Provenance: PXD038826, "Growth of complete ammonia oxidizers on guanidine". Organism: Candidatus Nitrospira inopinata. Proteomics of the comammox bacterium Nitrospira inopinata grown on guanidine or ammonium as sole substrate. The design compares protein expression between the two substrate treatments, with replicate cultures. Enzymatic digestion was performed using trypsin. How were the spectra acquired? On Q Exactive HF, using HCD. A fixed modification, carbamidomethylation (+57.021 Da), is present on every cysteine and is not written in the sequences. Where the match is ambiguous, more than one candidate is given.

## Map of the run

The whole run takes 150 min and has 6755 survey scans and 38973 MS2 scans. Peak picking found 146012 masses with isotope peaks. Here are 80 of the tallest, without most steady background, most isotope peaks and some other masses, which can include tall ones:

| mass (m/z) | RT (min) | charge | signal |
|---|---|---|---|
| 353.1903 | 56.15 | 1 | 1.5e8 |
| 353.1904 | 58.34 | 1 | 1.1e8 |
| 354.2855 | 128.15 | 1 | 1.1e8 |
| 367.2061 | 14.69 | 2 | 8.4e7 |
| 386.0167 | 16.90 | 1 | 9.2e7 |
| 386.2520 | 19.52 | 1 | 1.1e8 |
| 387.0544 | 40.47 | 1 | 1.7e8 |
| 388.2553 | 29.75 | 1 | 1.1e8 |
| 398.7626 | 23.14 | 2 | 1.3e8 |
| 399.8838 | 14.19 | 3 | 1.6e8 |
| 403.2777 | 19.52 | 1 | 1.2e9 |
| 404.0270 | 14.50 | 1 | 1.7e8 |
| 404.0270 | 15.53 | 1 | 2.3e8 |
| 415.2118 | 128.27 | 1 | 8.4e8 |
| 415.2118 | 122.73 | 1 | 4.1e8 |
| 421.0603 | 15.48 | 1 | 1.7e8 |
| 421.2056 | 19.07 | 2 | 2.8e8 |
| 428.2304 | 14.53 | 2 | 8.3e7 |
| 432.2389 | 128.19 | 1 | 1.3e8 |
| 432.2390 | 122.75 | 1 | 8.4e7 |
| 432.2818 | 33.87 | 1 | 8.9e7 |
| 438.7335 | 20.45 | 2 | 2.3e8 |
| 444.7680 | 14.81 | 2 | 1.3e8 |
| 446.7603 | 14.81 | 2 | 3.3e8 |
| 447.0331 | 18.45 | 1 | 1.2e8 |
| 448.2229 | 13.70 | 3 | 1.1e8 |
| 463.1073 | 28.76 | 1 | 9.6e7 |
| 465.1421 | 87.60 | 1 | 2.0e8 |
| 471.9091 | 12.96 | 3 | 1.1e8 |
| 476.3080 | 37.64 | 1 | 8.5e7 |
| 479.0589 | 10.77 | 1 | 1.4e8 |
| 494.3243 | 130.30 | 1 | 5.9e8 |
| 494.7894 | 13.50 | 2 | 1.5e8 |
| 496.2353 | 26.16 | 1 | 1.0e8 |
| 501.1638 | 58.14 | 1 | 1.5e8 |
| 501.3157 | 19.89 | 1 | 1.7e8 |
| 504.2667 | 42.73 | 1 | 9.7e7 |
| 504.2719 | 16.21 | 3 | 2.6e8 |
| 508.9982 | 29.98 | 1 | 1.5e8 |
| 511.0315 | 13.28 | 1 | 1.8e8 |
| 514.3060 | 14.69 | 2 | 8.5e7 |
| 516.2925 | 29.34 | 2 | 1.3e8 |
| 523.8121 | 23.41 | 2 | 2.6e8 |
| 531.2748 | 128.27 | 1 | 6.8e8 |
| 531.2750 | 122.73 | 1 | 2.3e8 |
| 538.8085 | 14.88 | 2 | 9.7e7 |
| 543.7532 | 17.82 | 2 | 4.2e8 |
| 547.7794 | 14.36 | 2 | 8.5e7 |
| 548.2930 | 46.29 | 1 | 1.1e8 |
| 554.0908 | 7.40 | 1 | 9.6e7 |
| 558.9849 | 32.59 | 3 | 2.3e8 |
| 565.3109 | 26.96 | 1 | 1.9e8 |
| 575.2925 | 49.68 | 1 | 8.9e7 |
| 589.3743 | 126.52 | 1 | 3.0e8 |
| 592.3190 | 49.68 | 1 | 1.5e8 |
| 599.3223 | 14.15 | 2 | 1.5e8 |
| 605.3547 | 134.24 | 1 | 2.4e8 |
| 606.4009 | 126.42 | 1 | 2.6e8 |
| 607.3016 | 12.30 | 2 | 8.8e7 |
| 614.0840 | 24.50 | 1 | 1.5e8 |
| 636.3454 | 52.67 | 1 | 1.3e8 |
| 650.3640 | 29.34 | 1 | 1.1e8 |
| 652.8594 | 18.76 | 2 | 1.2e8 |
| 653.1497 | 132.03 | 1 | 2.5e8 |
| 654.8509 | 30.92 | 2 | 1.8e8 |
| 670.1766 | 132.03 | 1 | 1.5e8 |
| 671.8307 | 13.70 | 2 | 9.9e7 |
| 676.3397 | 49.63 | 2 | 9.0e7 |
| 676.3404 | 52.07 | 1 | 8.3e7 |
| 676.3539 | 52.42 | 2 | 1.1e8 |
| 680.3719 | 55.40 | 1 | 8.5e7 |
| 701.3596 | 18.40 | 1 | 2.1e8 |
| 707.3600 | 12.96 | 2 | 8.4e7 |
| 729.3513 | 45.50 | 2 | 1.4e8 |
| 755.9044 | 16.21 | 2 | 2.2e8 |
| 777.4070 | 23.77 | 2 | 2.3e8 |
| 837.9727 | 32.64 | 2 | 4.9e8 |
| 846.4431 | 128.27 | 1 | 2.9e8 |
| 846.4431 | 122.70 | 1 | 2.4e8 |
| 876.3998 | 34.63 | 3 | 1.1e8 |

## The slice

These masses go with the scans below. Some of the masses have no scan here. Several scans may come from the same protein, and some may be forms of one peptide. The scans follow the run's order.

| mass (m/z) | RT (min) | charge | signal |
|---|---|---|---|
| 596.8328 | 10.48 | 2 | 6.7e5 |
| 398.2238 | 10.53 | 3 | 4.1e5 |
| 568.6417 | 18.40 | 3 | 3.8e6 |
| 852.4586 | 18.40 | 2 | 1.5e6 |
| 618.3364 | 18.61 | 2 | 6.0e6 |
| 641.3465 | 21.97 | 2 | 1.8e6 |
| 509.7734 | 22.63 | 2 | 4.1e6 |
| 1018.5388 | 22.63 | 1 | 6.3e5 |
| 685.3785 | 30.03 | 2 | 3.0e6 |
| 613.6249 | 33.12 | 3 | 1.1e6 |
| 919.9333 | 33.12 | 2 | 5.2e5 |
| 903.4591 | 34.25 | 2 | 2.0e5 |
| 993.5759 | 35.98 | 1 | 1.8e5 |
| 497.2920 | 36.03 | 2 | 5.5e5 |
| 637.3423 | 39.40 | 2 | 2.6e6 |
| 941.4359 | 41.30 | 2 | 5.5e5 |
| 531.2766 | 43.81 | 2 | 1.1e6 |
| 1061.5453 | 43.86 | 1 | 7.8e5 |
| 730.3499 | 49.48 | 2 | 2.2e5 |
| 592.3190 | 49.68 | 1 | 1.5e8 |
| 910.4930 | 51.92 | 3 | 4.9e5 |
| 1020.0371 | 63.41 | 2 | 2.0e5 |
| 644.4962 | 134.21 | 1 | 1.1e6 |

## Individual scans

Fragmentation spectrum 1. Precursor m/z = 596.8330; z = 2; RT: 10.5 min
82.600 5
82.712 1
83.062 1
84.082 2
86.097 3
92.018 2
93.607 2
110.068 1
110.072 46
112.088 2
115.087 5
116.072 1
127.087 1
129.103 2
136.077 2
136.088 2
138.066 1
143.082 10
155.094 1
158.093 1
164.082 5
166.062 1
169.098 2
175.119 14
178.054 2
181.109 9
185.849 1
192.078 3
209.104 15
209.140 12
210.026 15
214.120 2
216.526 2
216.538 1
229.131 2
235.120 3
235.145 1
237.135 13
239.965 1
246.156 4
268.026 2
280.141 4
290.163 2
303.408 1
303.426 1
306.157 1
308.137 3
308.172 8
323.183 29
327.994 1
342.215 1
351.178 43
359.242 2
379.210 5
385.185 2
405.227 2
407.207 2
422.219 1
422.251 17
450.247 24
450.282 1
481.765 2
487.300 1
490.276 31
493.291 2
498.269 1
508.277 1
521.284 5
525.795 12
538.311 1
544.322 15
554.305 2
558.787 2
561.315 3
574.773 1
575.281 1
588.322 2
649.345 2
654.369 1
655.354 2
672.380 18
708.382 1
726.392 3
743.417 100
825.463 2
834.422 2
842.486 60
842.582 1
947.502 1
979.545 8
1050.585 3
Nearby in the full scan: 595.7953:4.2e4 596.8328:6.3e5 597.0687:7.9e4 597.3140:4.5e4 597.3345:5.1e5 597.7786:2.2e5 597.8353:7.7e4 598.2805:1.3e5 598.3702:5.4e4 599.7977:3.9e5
Peak assignments: 86.097 (L/I immonium) | 110.072 (H immonium) | 112.088 (R-17 immonium) | 115.087 (a2) | 143.082 (b2) | 158.093 (y1-17) | 175.119 (y1) | 181.109 (internal AH-28) | 209.104 (internal AH) | 209.140 (internal HV-28) | 214.120 (b3) | 229.131 (y2-17) | 237.135 (internal HV) | 246.156 (y2) | 280.141 (internal AAH) | 308.172 (internal AHV) | 323.183 (a4) | 342.215 (y3-17) | 351.178 (b4) | 359.242 (y3) | 379.210 (internal AAHV) | 385.185 (internal AQGQ) | 422.251 (a5) | 450.247 (b5) | 481.765 (y9-17^2) | 487.300 (y4) | 490.276 (y9^2) | 493.291 (a6) | 521.284 (b6) | 525.795 (y10^2) | 544.322 (y5) | 561.315 (y11^2) | 588.322 (p-17^2) | 649.345 (b7) | 655.354 (y6-17) | 672.380 (y6) | 726.392 (y7-17) | 743.417 (y7) | 825.463 (y8-17) | 834.422 (b9) | 842.486 (y8) | 947.502 (b10) | 979.545 (y9) | 1050.585 (y10)
Candidate: AAAHVAQGQIAR (secure)
Source protein: MotA/TolQ/ExbB proton channel family protein (NITINOP_1944, A0A0S4KWX3, Candidatus Nitrospira)

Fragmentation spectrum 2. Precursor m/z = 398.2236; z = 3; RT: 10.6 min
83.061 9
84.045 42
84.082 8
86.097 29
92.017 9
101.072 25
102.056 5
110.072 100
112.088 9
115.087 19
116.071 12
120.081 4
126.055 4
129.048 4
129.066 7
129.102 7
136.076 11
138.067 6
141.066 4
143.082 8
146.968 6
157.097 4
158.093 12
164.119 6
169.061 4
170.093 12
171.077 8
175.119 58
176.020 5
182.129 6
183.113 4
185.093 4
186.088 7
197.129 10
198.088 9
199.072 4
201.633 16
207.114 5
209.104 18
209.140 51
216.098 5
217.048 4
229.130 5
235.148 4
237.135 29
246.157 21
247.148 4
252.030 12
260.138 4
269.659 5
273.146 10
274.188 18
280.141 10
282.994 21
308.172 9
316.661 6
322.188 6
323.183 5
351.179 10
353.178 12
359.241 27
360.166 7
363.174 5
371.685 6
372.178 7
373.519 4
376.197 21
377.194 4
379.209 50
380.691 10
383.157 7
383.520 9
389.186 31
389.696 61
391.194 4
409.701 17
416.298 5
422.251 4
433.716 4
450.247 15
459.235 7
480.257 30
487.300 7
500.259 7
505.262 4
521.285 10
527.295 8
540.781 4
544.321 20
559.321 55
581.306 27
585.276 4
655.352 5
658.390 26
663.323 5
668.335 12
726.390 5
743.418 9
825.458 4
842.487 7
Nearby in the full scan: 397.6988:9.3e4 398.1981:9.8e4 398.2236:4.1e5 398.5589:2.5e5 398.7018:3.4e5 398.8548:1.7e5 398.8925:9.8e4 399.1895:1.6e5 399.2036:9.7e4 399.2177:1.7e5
Same neutral mass as scan 1, in a different charge state and at about the same time. The peaks in common include that scan's b6, y1, y2, y3, y4, y5, y7 and y8.
Peak assignments: 84.045 (Q-17 immonium) | 86.097 (L/I immonium) | 101.072 (Q immonium) | 110.072 (H immonium) | 112.088 (R-17 immonium) | 115.087 (a2) | 143.082 (b2) | 158.093 (y1-17) | 175.119 (y1) | 229.130 (y2-17) | 246.157 (y2) | 280.141 (internal AAH) | 308.172 (internal AHV) | 316.661 (b7-17^2) | 323.183 (a4) | 351.179 (b4) | 359.241 (y3) | 379.209 (internal AAHV) | 422.251 (a5) | 450.247 (b5) | 487.300 (y4) | 521.285 (b6) | 527.295 (y5-17) | 544.321 (y5) | 655.352 (y6-17) | 726.390 (y7-17) | 743.418 (y7) | 825.458 (y8-17) | 842.487 (y8)
Candidate: AAAHVAQGQIAR (secure)
Source protein: MotA/TolQ/ExbB proton channel family protein (NITINOP_1944, A0A0S4KWX3, Candidatus Nitrospira)

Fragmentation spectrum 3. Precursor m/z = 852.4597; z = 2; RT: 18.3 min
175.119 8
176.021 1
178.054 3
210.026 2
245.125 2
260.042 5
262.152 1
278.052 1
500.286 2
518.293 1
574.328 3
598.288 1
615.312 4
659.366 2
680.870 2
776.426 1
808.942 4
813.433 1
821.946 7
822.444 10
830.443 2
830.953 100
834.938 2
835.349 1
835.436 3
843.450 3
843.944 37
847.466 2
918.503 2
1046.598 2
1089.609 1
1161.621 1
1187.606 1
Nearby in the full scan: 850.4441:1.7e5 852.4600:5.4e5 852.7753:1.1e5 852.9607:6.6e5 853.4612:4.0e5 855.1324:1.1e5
Peak assignments: 175.119 (y1) | 245.125 (y2-17) | 262.152 (y2) | 500.286 (b4) | 598.288 (b5-17) | 615.312 (b5) | 680.870 (y12^2) | 776.426 (y7) | 830.443 (y8-17) | 843.450 (p-18^2) | 843.944 (p-17^2) | 847.466 (y8) | 918.503 (y9) | 1089.609 (y10) | 1187.606 (y11-17)
Candidate: LTERDK[Carbamyl]AANTSLVSR (probable)
Source protein: CRISPR type III-B/RAMP module RAMP protein Cmr6 (NITINOP_1038, A0A0S4KRP8, Candidatus Nitrospira)

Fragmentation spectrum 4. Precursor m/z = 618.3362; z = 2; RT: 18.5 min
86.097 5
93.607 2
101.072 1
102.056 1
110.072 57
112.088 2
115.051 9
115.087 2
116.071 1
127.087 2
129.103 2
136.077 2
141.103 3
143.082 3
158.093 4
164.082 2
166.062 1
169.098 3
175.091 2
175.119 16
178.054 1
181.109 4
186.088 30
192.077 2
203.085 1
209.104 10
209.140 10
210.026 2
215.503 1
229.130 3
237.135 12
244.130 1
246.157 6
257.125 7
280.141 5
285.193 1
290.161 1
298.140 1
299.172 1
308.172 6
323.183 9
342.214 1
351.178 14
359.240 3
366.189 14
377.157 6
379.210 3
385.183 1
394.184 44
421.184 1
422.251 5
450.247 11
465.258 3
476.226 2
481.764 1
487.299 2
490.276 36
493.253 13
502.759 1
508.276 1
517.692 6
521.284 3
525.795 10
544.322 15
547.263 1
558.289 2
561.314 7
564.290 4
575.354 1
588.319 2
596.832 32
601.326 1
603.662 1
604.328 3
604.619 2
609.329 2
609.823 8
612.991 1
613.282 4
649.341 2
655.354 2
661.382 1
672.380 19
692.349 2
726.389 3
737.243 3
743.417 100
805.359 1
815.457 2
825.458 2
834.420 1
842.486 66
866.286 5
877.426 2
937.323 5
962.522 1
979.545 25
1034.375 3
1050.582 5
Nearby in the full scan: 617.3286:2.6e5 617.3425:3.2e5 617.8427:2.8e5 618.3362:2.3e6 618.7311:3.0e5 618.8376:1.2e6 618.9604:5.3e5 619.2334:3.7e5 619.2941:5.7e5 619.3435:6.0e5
Relative to scan 1, the neutral mass is about 43.01 Da heavier. The peaks in common include scan 1's y6, y7, y8, y9, y9^2, y10, y10^2 and y11^2. Shifted by that mass: scan 1's b2 to 186.088, b3 to 257.125, b4 to 394.184, b5 to 493.253, b6 to 564.290.
Peak assignments: 86.097 (L/I immonium) | 101.072 (Q immonium) | 110.072 (H immonium) | 112.088 (R-17 immonium) | 115.051 (b1) | 115.087 (internal AA-28) | 143.082 (internal AA) | 158.093 (a2) | 175.119 (y1) | 181.109 (internal AH-28) | 186.088 (b2) | 209.104 (internal AH) | 209.140 (internal HV-28) | 229.130 (a3) | 237.135 (internal HV) | 246.157 (y2) | 257.125 (b3) | 280.141 (internal AAH) | 299.172 (internal VAQ) | 308.172 (internal AHV) | 342.214 (y3-17) | 359.240 (y3) | 366.189 (a4) | 379.210 (internal AAHV) | 385.183 (internal AQGQ) | 394.184 (b4) | 465.258 (a5) | 481.764 (y9-17^2) | 487.299 (y4) | 490.276 (y9^2) | 493.253 (b5) | 525.795 (y10^2) | 544.322 (y5) | 561.314 (y11^2) | 564.290 (b6) | 609.329 (p-18^2) | 609.823 (p-17^2) | 655.354 (y6-17) | 672.380 (y6) | 692.349 (b7) | 726.389 (y7-17) | 743.417 (y7) | 825.458 (y8-17) | 842.486 (y8) | 877.426 (b9) | 962.522 (y9-17) | 979.545 (y9) | 1050.582 (y10)
Candidate: [Carbamyl]-AAAHVAQGQIAR (probable)
Source protein: MotA/TolQ/ExbB proton channel family protein (NITINOP_1944, A0A0S4KWX3, Candidatus Nitrospira)

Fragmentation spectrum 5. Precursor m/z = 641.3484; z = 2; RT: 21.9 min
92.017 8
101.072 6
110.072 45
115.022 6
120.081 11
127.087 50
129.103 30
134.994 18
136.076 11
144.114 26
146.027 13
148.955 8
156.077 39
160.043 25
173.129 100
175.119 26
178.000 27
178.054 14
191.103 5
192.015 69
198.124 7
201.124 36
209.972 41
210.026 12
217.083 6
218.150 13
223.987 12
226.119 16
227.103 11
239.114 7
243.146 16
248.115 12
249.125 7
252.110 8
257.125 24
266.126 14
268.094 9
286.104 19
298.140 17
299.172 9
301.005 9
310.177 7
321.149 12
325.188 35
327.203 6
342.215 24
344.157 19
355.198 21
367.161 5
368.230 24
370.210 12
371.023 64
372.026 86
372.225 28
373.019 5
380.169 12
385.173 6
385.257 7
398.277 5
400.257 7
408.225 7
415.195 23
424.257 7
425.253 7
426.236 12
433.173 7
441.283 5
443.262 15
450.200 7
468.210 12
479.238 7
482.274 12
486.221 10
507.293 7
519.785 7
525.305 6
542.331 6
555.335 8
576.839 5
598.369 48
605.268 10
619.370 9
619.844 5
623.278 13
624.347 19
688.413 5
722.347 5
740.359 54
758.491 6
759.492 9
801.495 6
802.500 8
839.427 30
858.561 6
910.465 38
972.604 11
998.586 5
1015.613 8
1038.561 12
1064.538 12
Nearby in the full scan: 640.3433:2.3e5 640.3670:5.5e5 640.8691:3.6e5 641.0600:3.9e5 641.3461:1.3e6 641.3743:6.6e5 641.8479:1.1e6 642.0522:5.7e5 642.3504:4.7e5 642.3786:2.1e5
Peak assignments: 110.072 (H immonium) | 156.077 (y1) | 226.119 (b2-18) | 239.114 (y2-18) | 257.125 (y2) | 298.140 (internal PEA) | 321.149 (y6^2) | 344.157 (y3) | 355.198 (b3-17) | 372.225 (b3) | 385.173 (internal PEAS) | 398.277 (internal VKAV) | 415.195 (y4) | 425.253 (b4-18) | 426.236 (b4-17) | 443.262 (b4) | 486.221 (internal PEAST) | 519.785 (y10^2) | 525.305 (b5-17) | 542.331 (b5) | 623.278 (y6-18) | 722.347 (y7-18) | 740.359 (y7) | 839.427 (y8) | 910.465 (y9) | 1038.561 (y10)
Candidate: [Carbamyl]-TVKAVVPEASTH (favoured); alternatively TVK[Carbamyl]AVVPEASTH (outside chance)
Source protein: CRISPR type III-B/RAMP module RAMP protein Cmr6 (NITINOP_1038, A0A0S4KRP8, Candidatus Nitrospira)

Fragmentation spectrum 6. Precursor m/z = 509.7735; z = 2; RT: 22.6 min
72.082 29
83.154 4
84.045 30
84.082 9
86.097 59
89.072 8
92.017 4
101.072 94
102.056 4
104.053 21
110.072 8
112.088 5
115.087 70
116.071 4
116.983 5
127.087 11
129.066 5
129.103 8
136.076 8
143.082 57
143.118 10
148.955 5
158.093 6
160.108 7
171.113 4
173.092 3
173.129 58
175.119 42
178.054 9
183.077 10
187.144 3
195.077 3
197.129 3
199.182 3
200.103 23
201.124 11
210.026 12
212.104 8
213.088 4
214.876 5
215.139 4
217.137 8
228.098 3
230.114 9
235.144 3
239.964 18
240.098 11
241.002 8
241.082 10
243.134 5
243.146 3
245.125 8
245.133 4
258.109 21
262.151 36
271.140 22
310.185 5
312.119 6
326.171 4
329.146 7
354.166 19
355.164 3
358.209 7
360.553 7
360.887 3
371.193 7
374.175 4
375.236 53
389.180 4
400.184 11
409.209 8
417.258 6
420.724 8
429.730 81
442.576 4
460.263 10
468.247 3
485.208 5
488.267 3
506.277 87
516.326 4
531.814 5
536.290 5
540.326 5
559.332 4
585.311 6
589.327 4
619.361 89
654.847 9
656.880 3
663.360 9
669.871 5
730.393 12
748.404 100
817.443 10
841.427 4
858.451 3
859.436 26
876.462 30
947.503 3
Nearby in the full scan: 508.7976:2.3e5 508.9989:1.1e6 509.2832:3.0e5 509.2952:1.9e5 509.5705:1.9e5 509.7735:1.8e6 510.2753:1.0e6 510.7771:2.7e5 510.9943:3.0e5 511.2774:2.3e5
Peak assignments: 84.045 (E-18 immonium) | 86.097 (L/I immonium) | 101.072 (Q immonium) | 102.056 (E immonium) | 104.053 (M immonium) | 112.088 (R-17 immonium) | 115.087 (a2) | 143.082 (b2) | 158.093 (y1-17) | 173.129 (internal LS-28) | 175.119 (y1) | 200.103 (internal AQ) | 201.124 (internal LS) | 215.139 (internal EL-28) | 217.137 (internal LM-28) | 230.114 (internal QE-28) | 240.098 (internal QE-18) | 243.134 (internal EL) | 243.146 (a3) | 245.125 (y2-17) | 245.133 (internal LM) | 258.109 (internal QE) | 262.151 (y2) | 271.140 (b3) | 310.185 (y5^2) | 329.146 (internal AQE) | 358.209 (y3-17) | 371.193 (internal QEL) | 374.175 (internal ELM) | 375.236 (y3) | 400.184 (b4) | 429.730 (y7-18^2) | 488.267 (y4-18) | 506.277 (y4) | 619.361 (y5) | 730.393 (y6-18) | 748.404 (y6) | 858.451 (y7-18) | 859.436 (y7-17) | 876.462 (y7) | 947.503 (y8)
Candidate: AAQELMLSR (secure)
Source protein: Putative NAD-dependent alcohol dehydrogenase (NITINOP_2908, A0A0S4KXH7, Candidatus Nitrospira)

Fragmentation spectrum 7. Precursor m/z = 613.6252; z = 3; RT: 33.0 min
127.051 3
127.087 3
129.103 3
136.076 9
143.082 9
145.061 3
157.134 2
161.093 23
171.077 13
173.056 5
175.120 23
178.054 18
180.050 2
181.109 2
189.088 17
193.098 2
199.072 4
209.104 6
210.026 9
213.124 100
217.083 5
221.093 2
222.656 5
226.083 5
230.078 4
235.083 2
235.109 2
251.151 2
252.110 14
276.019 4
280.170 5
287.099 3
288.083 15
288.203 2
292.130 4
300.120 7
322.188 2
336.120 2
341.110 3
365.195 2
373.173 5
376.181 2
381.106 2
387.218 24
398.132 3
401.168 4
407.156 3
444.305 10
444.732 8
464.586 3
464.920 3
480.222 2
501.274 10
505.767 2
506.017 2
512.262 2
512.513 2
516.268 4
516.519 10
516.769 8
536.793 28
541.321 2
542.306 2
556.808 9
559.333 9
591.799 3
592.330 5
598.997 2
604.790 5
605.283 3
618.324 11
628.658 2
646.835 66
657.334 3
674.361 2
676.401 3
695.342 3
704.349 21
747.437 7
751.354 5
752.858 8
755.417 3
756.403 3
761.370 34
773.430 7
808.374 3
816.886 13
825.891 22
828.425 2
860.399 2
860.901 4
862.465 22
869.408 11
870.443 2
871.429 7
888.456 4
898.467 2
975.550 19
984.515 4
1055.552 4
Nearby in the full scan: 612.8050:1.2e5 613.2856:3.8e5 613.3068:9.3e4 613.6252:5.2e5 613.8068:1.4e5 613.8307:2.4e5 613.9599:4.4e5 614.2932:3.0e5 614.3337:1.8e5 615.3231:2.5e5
Peak assignments: 136.076 (Y immonium) | 145.061 (internal DG-28) | 161.093 (a2) | 171.077 (b2-18) | 173.056 (internal DG) | 175.120 (y1) | 189.088 (b2) | 193.098 (internal GY-28) | 199.072 (internal SE-18) | 217.083 (internal SE) | 221.093 (internal GY) | 222.656 (y3^2) | 230.078 (internal ND) | 235.109 (internal YA) | 280.170 (y4^2) | 287.099 (internal NDG) | 292.130 (internal GYA) | 300.120 (b3-18) | 336.120 (internal DGY) | 387.218 (y6^2) | 407.156 (internal DGYA) | 444.305 (y3) | 444.732 (y7^2) | 501.274 (y8^2) | 536.793 (y9^2) | 541.321 (y4-18) | 542.306 (y4-17) | 559.333 (y4) | 618.324 (y10^2) | 646.835 (y11^2) | 657.334 (y5-17) | 674.361 (y5) | 695.342 (y12-18^2) | 704.349 (y12^2) | 752.858 (y13-17^2) | 755.417 (y6-18) | 756.403 (y6-17) | 761.370 (y13^2) | 773.430 (y6) | 816.886 (y14-18^2) | 825.891 (y14^2) | 860.399 (y15-18^2) | 860.901 (y15-17^2) | 869.408 (y15^2) | 870.443 (y7-18) | 871.429 (y7-17) | 888.456 (y7) | 984.515 (y8-17) | 1055.552 (y9-17)
Candidate: TSENDGYAIDVDDLRR (secure)
Source protein: Aminotransferase (aspC, A0A0S4KWN5, Candidatus Nitrospira)

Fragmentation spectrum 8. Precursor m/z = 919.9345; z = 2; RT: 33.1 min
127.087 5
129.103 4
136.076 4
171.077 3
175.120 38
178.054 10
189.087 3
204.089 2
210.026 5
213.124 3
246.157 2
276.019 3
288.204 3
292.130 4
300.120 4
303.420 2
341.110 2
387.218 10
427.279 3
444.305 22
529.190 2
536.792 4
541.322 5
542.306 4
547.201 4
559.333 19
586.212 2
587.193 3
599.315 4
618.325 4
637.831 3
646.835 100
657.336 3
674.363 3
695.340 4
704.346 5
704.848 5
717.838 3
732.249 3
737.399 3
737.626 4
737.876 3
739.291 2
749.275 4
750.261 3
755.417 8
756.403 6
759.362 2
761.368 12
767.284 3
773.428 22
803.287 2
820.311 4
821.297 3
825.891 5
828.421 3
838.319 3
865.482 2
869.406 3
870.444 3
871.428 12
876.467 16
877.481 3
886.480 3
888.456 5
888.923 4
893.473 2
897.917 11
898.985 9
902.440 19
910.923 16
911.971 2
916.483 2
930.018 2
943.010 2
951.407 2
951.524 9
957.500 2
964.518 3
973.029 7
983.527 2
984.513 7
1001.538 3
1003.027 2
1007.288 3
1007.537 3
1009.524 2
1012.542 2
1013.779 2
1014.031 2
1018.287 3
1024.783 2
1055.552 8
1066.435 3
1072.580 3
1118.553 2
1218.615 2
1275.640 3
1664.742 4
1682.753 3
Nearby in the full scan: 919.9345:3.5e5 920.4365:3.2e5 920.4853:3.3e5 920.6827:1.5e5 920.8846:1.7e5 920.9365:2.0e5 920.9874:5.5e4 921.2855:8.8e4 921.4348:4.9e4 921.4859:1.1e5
Same neutral mass as scan 7, at another charge and at about the same time. Recurring here: scan 7's y7, y9^2, y10^2, y11^2, y12^2, y13^2, y14^2 and y15^2.
Peak assignments: 136.076 (Y immonium) | 171.077 (b2-18) | 175.120 (y1) | 189.087 (b2) | 292.130 (internal GYA) | 300.120 (b3-18) | 427.279 (y3-17) | 444.305 (y3) | 529.190 (b5-18) | 536.792 (y9^2) | 541.322 (y4-18) | 542.306 (y4-17) | 547.201 (b5) | 559.333 (y4) | 586.212 (b6-18) | 587.193 (b6-17) | 618.325 (y10^2) | 637.831 (y11-18^2) | 646.835 (y11^2) | 657.336 (y5-17) | 674.363 (y5) | 695.340 (y12-18^2) | 704.346 (y12^2) | 704.848 (y12^2 iso1) | 739.291 (a7) | 749.275 (b7-18) | 750.261 (b7-17) | 755.417 (y6-18) | 756.403 (y6-17) | 761.368 (y13^2) | 767.284 (b7) | 773.428 (y6) | 820.311 (b8-18) | 821.297 (b8-17) | 825.891 (y14^2) | 838.319 (b8) | 869.406 (y15^2) | 870.444 (y7-18) | 871.428 (y7-17) | 888.456 (y7) | 910.923 (p-18^2) | 951.407 (b9) | 983.527 (y8-18) | 984.513 (y8-17) | 1001.538 (y8) | 1055.552 (y9-17) | 1066.435 (b10) | 1072.580 (y9) | 1218.615 (y10-17) | 1275.640 (y11-17) | 1664.742 (b15)
Candidate: TSENDGYAIDVDDLRR (secure)
Source protein: Aminotransferase (aspC, A0A0S4KWN5, Candidatus Nitrospira)

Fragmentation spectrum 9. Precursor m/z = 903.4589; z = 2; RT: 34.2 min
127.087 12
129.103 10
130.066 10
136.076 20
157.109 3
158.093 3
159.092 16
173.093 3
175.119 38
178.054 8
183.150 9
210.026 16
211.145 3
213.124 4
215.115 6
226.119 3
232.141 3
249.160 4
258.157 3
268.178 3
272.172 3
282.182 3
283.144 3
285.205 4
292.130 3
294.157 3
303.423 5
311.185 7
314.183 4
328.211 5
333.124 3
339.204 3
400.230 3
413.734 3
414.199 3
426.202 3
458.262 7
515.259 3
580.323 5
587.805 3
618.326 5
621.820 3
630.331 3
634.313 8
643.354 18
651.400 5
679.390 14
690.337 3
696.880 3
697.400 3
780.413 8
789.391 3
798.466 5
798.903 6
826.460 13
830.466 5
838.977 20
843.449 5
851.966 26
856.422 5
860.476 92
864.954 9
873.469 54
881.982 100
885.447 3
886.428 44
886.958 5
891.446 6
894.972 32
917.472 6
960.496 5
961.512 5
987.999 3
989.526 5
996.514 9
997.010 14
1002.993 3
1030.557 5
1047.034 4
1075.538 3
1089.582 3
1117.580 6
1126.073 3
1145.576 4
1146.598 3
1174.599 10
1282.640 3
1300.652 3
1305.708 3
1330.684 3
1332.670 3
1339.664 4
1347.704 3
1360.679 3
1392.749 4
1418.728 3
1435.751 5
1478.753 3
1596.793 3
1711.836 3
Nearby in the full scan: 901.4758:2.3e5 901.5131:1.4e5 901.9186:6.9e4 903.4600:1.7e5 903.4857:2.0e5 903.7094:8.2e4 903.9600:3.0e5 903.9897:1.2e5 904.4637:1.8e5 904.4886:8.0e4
Peak assignments: no assignments
Candidate: unknown

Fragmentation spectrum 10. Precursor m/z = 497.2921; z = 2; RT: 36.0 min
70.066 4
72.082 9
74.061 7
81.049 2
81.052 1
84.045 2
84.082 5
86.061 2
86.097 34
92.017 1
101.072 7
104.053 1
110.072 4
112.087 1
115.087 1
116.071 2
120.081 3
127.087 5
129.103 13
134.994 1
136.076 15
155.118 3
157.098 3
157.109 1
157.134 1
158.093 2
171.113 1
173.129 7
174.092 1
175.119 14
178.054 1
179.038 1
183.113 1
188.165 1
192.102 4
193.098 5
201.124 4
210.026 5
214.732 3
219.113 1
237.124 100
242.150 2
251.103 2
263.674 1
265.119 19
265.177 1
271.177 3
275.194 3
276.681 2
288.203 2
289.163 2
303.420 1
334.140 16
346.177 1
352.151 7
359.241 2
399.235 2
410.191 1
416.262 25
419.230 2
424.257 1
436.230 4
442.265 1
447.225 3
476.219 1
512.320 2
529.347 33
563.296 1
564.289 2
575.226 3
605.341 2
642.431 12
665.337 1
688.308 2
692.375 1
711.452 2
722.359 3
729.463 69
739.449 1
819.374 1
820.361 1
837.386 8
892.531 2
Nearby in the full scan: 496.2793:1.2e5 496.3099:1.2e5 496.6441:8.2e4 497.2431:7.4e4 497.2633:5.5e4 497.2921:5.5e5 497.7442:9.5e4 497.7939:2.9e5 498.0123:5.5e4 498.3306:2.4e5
Peak assignments: 74.061 (a1) | 86.097 (L/I immonium) | 112.087 (R-17 immonium) | 136.076 (Y immonium) | 157.109 (y1-18) | 158.093 (y1-17) | 171.113 (internal IG) | 173.129 (internal SI-28) | 175.119 (y1) | 183.113 (internal SI-18) | 201.124 (internal SI) | 237.124 (a2) | 242.150 (internal IGA) | 251.103 (internal YS) | 265.119 (b2) | 265.177 (y5^2) | 271.177 (y2-17) | 288.203 (y2) | 334.140 (b3-18) | 352.151 (b3) | 359.241 (y3) | 399.235 (y4-17) | 416.262 (y4) | 447.225 (b4-18) | 512.320 (y5-17) | 529.347 (y5) | 642.431 (y6) | 711.452 (y7-18) | 729.463 (y7) | 892.531 (y8)
Candidate: TYSIIGAIR (secure)
Source protein: Putative NAD-dependent alcohol dehydrogenase (NITINOP_2908, A0A0S4KXH7, Candidatus Nitrospira)

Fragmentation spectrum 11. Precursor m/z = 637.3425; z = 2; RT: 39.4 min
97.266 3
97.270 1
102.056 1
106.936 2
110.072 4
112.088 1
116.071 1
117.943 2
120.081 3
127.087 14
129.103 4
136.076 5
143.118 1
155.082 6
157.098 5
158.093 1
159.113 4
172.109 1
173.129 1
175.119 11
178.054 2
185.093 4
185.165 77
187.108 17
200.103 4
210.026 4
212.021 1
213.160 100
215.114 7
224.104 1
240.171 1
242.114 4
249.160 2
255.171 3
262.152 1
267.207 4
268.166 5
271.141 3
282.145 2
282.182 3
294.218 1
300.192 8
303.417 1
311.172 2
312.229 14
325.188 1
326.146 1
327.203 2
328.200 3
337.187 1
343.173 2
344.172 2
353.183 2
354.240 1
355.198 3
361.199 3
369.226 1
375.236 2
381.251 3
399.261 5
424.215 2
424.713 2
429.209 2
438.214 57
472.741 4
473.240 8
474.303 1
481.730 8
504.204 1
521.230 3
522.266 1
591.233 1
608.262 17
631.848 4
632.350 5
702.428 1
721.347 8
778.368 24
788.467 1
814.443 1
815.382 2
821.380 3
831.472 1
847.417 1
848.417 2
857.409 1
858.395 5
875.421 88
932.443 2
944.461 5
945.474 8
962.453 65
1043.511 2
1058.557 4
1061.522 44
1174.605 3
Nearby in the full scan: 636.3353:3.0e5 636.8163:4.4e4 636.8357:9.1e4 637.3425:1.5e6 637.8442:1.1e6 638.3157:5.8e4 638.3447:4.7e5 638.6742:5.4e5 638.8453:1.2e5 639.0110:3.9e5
Peak assignments: 112.088 (R-17 immonium) | 127.087 (internal PG-28) | 155.082 (internal PG) | 157.098 (internal SP-28) | 158.093 (y1-17) | 159.113 (internal VS-28) | 175.119 (y1) | 185.093 (internal SP) | 185.165 (a2) | 187.108 (internal VS) | 213.160 (b2) | 224.104 (internal SPG-18) | 242.114 (internal SPG) | 268.166 (internal PGL) | 282.182 (internal LVS-18) | 294.218 (b3-18) | 300.192 (internal LVS) | 312.229 (b3) | 344.172 (y2-17) | 355.198 (internal SPGL) | 361.199 (y2) | 381.251 (b4-18) | 399.261 (b4) | 429.209 (y7-18^2) | 438.214 (y7^2) | 481.730 (y8^2) | 504.204 (y3-17) | 521.230 (y3) | 591.233 (y4-17) | 608.262 (y4) | 721.347 (y5) | 778.368 (y6) | 857.409 (y7-18) | 858.395 (y7-17) | 875.421 (y7) | 962.453 (y8) | 1043.511 (y9-18) | 1061.522 (y9) | 1174.605 (y10)
Candidate: VLVSPGLSCWR (secure)
Source protein: Putative NAD-dependent alcohol dehydrogenase (NITINOP_2908, A0A0S4KXH7, Candidatus Nitrospira)

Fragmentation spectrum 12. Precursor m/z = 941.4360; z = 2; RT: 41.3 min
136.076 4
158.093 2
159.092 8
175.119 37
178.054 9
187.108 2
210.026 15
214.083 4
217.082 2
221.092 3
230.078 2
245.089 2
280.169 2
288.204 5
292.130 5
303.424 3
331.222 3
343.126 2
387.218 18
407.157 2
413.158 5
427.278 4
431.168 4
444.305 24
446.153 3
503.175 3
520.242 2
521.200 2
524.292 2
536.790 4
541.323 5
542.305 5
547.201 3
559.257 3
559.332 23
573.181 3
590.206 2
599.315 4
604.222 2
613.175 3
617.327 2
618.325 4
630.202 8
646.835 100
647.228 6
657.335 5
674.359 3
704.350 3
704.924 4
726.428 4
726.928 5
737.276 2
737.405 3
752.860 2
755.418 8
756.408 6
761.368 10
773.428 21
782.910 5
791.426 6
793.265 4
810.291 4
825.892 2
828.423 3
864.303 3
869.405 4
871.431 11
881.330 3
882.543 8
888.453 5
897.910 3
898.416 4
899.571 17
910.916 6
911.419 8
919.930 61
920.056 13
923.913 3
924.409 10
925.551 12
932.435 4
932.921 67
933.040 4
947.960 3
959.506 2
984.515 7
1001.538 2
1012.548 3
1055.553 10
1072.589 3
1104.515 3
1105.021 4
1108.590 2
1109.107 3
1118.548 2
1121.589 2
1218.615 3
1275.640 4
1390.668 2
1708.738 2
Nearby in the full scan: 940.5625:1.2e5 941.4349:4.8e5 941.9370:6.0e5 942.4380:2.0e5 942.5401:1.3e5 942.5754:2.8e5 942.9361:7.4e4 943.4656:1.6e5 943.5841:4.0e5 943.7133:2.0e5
Compared with scan 8, this peptide measures about 43.00 Da heavier. Recurring here: that scan's y8, y9^2, y10^2, y11^2, y12^2, y13^2, y14^2 and y15^2. Moved by the same mass: that scan's b5 to 590.206, b7 to 810.291, b8 to 881.330.
Peak assignments: 136.076 (Y immonium) | 158.093 (y1-17) | 175.119 (y1) | 214.083 (b2-18) | 217.082 (internal SE) | 221.092 (internal GY) | 230.078 (internal ND) | 292.130 (internal GYA) | 331.222 (y2) | 343.126 (b3-18) | 407.157 (internal DGYA) | 427.278 (y3-17) | 444.305 (y3) | 446.153 (internal SEND) | 536.790 (y9^2) | 541.323 (y4-18) | 542.305 (y4-17) | 559.332 (y4) | 573.181 (b5-17) | 590.206 (b5) | 618.325 (y10^2) | 630.202 (b6-17) | 646.835 (y11^2) | 647.228 (b6) | 657.335 (y5-17) | 674.359 (y5) | 704.350 (y12^2) | 752.860 (y13-17^2) | 755.418 (y6-18) | 756.408 (y6-17) | 761.368 (y13^2) | 773.428 (y6) | 793.265 (b7-17) | 810.291 (b7) | 825.892 (y14^2) | 864.303 (b8-17) | 869.405 (y15^2) | 871.431 (y7-17) | 881.330 (b8) | 888.453 (y7) | 932.435 (p-18^2) | 932.921 (p-17^2) | 984.515 (y8-17) | 1001.538 (y8) | 1055.553 (y9-17) | 1218.615 (y10-17) | 1275.640 (y11-17) | 1390.668 (y12-17)
Candidate: [Carbamyl]-TSENDGYAIDVDDLRR (favoured)
Source protein: Aminotransferase (aspC, A0A0S4KWN5, Candidatus Nitrospira), if the peptide is right

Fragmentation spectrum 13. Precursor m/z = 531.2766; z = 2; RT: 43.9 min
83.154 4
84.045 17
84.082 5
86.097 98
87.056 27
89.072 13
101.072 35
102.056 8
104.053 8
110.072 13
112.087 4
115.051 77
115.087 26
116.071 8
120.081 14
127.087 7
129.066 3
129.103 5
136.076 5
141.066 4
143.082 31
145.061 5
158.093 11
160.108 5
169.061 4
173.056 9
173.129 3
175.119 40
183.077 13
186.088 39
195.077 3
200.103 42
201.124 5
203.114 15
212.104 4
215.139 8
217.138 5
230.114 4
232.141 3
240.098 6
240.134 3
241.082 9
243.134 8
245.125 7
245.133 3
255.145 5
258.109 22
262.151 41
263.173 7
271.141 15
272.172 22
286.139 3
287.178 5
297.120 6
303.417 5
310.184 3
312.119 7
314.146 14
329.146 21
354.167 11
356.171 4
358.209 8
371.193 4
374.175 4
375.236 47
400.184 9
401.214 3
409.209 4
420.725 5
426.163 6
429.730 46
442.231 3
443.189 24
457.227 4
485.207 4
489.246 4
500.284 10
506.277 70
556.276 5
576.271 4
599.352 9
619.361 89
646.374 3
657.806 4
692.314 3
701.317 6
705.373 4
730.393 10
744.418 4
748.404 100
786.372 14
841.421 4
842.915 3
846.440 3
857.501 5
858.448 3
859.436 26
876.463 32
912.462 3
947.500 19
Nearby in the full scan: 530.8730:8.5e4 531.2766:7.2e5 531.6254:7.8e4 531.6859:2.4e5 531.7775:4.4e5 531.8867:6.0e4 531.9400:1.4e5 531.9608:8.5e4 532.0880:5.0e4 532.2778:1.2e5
Against scan 6, the neutral mass is about 43.01 Da heavier. Shared peaks include scan 6's y2, y3, y4, y5, y5^2, y6, y7 and y8. Shifted by that mass: scan 6's b2 to 186.088, b3 to 314.146, b4 to 443.189.
Peak assignments: 84.045 (E-18 immonium) | 86.097 (L/I immonium) | 87.056 (a1) | 101.072 (Q immonium) | 102.056 (E immonium) | 104.053 (M immonium) | 112.087 (R-17 immonium) | 115.051 (b1) | 158.093 (a2) | 173.129 (internal LS-28) | 175.119 (y1) | 186.088 (b2) | 200.103 (internal AQ) | 201.124 (internal LS) | 215.139 (internal EL-28) | 217.138 (internal LM-28) | 230.114 (internal QE-28) | 240.098 (internal QE-18) | 243.134 (internal EL) | 245.125 (y2-17) | 245.133 (internal LM) | 258.109 (internal QE) | 262.151 (y2) | 297.120 (b3-17) | 310.184 (y5^2) | 314.146 (b3) | 329.146 (internal AQE) | 358.209 (y3-17) | 371.193 (internal QEL) | 374.175 (internal ELM) | 375.236 (y3) | 426.163 (b4-17) | 429.730 (y7-18^2) | 442.231 (internal AQEL) | 443.189 (b4) | 489.246 (y4-17) | 506.277 (y4) | 556.276 (b5) | 619.361 (y5) | 730.393 (y6-18) | 748.404 (y6) | 858.448 (y7-18) | 859.436 (y7-17) | 876.463 (y7) | 947.500 (y8)
Candidate: [Carbamyl]-AAQELMLSR (probable)
Source protein: Putative NAD-dependent alcohol dehydrogenase (NITINOP_2908, A0A0S4KXH7, Candidatus Nitrospira)

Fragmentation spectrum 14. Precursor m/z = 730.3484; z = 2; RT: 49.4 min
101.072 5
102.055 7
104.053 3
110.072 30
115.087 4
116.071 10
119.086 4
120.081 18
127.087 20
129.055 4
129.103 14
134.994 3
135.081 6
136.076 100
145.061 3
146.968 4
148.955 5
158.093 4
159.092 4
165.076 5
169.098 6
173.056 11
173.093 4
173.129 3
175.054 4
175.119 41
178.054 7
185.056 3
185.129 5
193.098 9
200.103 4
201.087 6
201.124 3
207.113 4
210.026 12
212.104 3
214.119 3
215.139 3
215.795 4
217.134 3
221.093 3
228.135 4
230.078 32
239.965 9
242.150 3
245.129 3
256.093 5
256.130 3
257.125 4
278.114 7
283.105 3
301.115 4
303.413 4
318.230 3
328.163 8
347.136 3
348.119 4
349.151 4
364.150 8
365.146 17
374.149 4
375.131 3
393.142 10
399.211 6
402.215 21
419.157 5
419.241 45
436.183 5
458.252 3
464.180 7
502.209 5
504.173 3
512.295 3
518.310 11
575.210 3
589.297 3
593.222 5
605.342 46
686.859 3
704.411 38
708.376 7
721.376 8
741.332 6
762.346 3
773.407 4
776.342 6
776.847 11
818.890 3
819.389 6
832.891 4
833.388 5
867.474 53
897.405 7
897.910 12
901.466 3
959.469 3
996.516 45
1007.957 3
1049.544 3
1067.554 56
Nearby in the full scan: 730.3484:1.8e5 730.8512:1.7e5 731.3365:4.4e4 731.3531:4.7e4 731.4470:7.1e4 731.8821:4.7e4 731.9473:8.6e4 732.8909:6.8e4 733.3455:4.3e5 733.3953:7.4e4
Peak assignments: 102.055 (E immonium) | 120.081 (F immonium) | 136.076 (Y immonium) | 145.061 (a2) | 158.093 (y1-17) | 173.056 (b2) | 173.093 (internal AE-28) | 175.119 (y1) | 193.098 (internal GY-28) | 201.087 (internal AE) | 217.134 (internal PF-28) | 221.093 (internal GY) | 230.078 (b3) | 245.129 (internal PF) | 278.114 (internal GGY) | 349.151 (internal GGYA) | 364.150 (internal YAE) | 365.146 (a4) | 375.131 (b4-18) | 393.142 (b4) | 402.215 (y3-17) | 419.241 (y3) | 436.183 (a5) | 464.180 (b5) | 518.310 (y4) | 575.210 (b6-18) | 593.222 (b6) | 605.342 (y5) | 704.411 (y6) | 867.474 (y7) | 996.516 (y8) | 1049.544 (y9-18) | 1067.554 (y9)
Candidate: DGGYAEYVSVPFR (secure)
Source protein: Putative NAD-dependent alcohol dehydrogenase (NITINOP_2908, A0A0S4KXH7, Candidatus Nitrospira)

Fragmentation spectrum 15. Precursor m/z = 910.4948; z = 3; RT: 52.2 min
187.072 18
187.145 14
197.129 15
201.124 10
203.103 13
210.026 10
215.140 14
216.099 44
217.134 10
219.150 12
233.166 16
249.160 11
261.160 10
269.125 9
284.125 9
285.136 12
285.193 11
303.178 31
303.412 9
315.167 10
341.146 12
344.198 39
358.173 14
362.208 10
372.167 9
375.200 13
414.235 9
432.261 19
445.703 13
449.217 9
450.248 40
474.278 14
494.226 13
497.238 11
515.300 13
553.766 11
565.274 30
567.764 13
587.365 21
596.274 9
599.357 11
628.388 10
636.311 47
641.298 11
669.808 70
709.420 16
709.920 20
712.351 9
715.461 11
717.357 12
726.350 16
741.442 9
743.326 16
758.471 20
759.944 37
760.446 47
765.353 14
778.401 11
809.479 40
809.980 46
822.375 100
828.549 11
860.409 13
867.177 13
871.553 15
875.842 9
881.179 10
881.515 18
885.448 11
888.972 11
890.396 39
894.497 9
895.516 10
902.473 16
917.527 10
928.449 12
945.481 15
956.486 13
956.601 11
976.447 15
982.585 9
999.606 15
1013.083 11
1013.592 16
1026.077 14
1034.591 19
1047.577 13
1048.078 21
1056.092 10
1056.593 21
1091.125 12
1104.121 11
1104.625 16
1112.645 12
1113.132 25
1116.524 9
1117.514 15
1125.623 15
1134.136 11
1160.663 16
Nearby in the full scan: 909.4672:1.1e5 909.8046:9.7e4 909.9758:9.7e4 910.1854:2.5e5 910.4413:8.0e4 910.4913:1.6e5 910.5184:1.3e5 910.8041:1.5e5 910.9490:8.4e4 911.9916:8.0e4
Peak assignments: no assignments
Candidate: unassigned

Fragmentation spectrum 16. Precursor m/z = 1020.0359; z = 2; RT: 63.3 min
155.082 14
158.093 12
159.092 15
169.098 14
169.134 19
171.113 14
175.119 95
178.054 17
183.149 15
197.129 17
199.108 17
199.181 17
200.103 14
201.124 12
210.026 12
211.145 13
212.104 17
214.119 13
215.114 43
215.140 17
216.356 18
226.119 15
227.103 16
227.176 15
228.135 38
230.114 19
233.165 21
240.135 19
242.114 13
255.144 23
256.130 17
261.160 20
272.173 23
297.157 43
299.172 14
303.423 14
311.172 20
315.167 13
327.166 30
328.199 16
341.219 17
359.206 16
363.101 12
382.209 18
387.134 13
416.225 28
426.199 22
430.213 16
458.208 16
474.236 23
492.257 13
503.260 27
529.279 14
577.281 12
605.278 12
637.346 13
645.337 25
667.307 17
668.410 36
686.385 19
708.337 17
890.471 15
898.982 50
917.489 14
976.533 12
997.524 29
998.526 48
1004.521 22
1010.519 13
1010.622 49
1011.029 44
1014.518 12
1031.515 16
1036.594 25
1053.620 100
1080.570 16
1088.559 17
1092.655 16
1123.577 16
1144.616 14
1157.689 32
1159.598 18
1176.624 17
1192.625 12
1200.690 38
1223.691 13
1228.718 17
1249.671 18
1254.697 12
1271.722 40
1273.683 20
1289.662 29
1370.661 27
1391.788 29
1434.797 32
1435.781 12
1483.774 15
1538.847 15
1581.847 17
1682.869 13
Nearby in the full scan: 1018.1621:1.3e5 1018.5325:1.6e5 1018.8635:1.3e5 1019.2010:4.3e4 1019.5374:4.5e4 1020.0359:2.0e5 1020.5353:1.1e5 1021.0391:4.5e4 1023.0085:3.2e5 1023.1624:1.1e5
Peak assignments: 158.093 (y1-17) | 175.119 (y1) | 212.104 (internal TGA-18) | 228.135 (internal VAG) | 230.114 (internal TGA) | 256.130 (internal PTG) | 311.172 (internal PNV) | 327.166 (internal PTGA) | 341.219 (internal AGVL) | 382.209 (internal PNVA) | 430.213 (a5) | 458.208 (b5) | 474.236 (internal PTGAF) | 577.281 (a6) | 605.278 (b6) | 1011.029 (p-18^2) | 1036.594 (y10-17) | 1053.620 (y10) | 1200.690 (y11) | 1254.697 (y12-17) | 1271.722 (y12) | 1434.797 (y13) | 1581.847 (y14)
Candidate: MPTGAFYAFPNVAGVLGK[Carbamyl]R (outside chance)
Source protein: Aminotransferase (aspC, A0A0S4KWN5, Candidatus Nitrospira), if the peptide is right

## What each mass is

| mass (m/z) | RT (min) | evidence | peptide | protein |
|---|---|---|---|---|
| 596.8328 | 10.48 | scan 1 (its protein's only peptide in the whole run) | AAAHVAQGQIAR | MotA/TolQ/ExbB proton channel family protein (A0A0S4KWX3) (rests on one peptide) |
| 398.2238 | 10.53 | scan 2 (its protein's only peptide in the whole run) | AAAHVAQGQIAR | MotA/TolQ/ExbB proton channel family protein (A0A0S4KWX3) (rests on one peptide) |
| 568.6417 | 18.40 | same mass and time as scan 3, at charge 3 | LTERDK[Carbamyl]AANTSLVSR | CRISPR type III-B/RAMP module RAMP protein Cmr6 (A0A0S4KRP8) |
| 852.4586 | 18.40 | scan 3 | LTERDK[Carbamyl]AANTSLVSR | CRISPR type III-B/RAMP module RAMP protein Cmr6 (A0A0S4KRP8) |
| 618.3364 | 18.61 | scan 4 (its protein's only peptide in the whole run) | [Carbamyl]-AAAHVAQGQIAR | MotA/TolQ/ExbB proton channel family protein (A0A0S4KWX3) (rests on one peptide) |
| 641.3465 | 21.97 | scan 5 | [Carbamyl]-TVKAVVPEASTH (site uncertain) | CRISPR type III-B/RAMP module RAMP protein Cmr6 (A0A0S4KRP8) |
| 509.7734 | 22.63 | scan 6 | AAQELMLSR | Putative NAD-dependent alcohol dehydrogenase (A0A0S4KXH7) |
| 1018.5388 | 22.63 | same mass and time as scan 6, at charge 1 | AAQELMLSR | Putative NAD-dependent alcohol dehydrogenase (A0A0S4KXH7) |
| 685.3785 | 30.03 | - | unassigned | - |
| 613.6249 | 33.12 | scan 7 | TSENDGYAIDVDDLRR | aspC |
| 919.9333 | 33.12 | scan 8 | TSENDGYAIDVDDLRR | aspC |
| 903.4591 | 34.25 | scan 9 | unassigned | - |
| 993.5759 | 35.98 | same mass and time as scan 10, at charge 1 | TYSIIGAIR | Putative NAD-dependent alcohol dehydrogenase (A0A0S4KXH7) |
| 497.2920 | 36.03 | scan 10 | TYSIIGAIR | Putative NAD-dependent alcohol dehydrogenase (A0A0S4KXH7) |
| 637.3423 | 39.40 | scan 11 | VLVSPGLSCWR | Putative NAD-dependent alcohol dehydrogenase (A0A0S4KXH7) |
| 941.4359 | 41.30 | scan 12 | [Carbamyl]-TSENDGYAIDVDDLRR (uncertain) | aspC, if the peptide is right |
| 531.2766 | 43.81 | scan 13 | [Carbamyl]-AAQELMLSR | Putative NAD-dependent alcohol dehydrogenase (A0A0S4KXH7) |
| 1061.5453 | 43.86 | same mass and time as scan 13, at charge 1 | [Carbamyl]-AAQELMLSR | Putative NAD-dependent alcohol dehydrogenase (A0A0S4KXH7) |
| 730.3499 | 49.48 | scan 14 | DGGYAEYVSVPFR | Putative NAD-dependent alcohol dehydrogenase (A0A0S4KXH7) |
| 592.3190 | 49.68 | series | likely an ethoxylated polymer, one of a series with steps of C2H4O | - |
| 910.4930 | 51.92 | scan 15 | unassigned | - |
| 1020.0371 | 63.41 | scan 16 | MPTGAFYAFPNVAGVLGK[Carbamyl]R (only a guess) | aspC, if the peptide is right |
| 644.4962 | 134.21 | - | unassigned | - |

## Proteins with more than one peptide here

- Scans 3 and 5: 2 peptides of CRISPR type III-B/RAMP module RAMP protein Cmr6 (NITINOP_1038, A0A0S4KRP8, Candidatus Nitrospira). These scans cover residues 75-89 and 434-445 of its 445 residues.
- Scans 6, 10, 11, 13 and 14: 4 peptides of Putative NAD-dependent alcohol dehydrogenase (NITINOP_2908, A0A0S4KXH7, Candidatus Nitrospira). These scans cover residues 85-95, 109-130 and 324-332 of its 342 residues.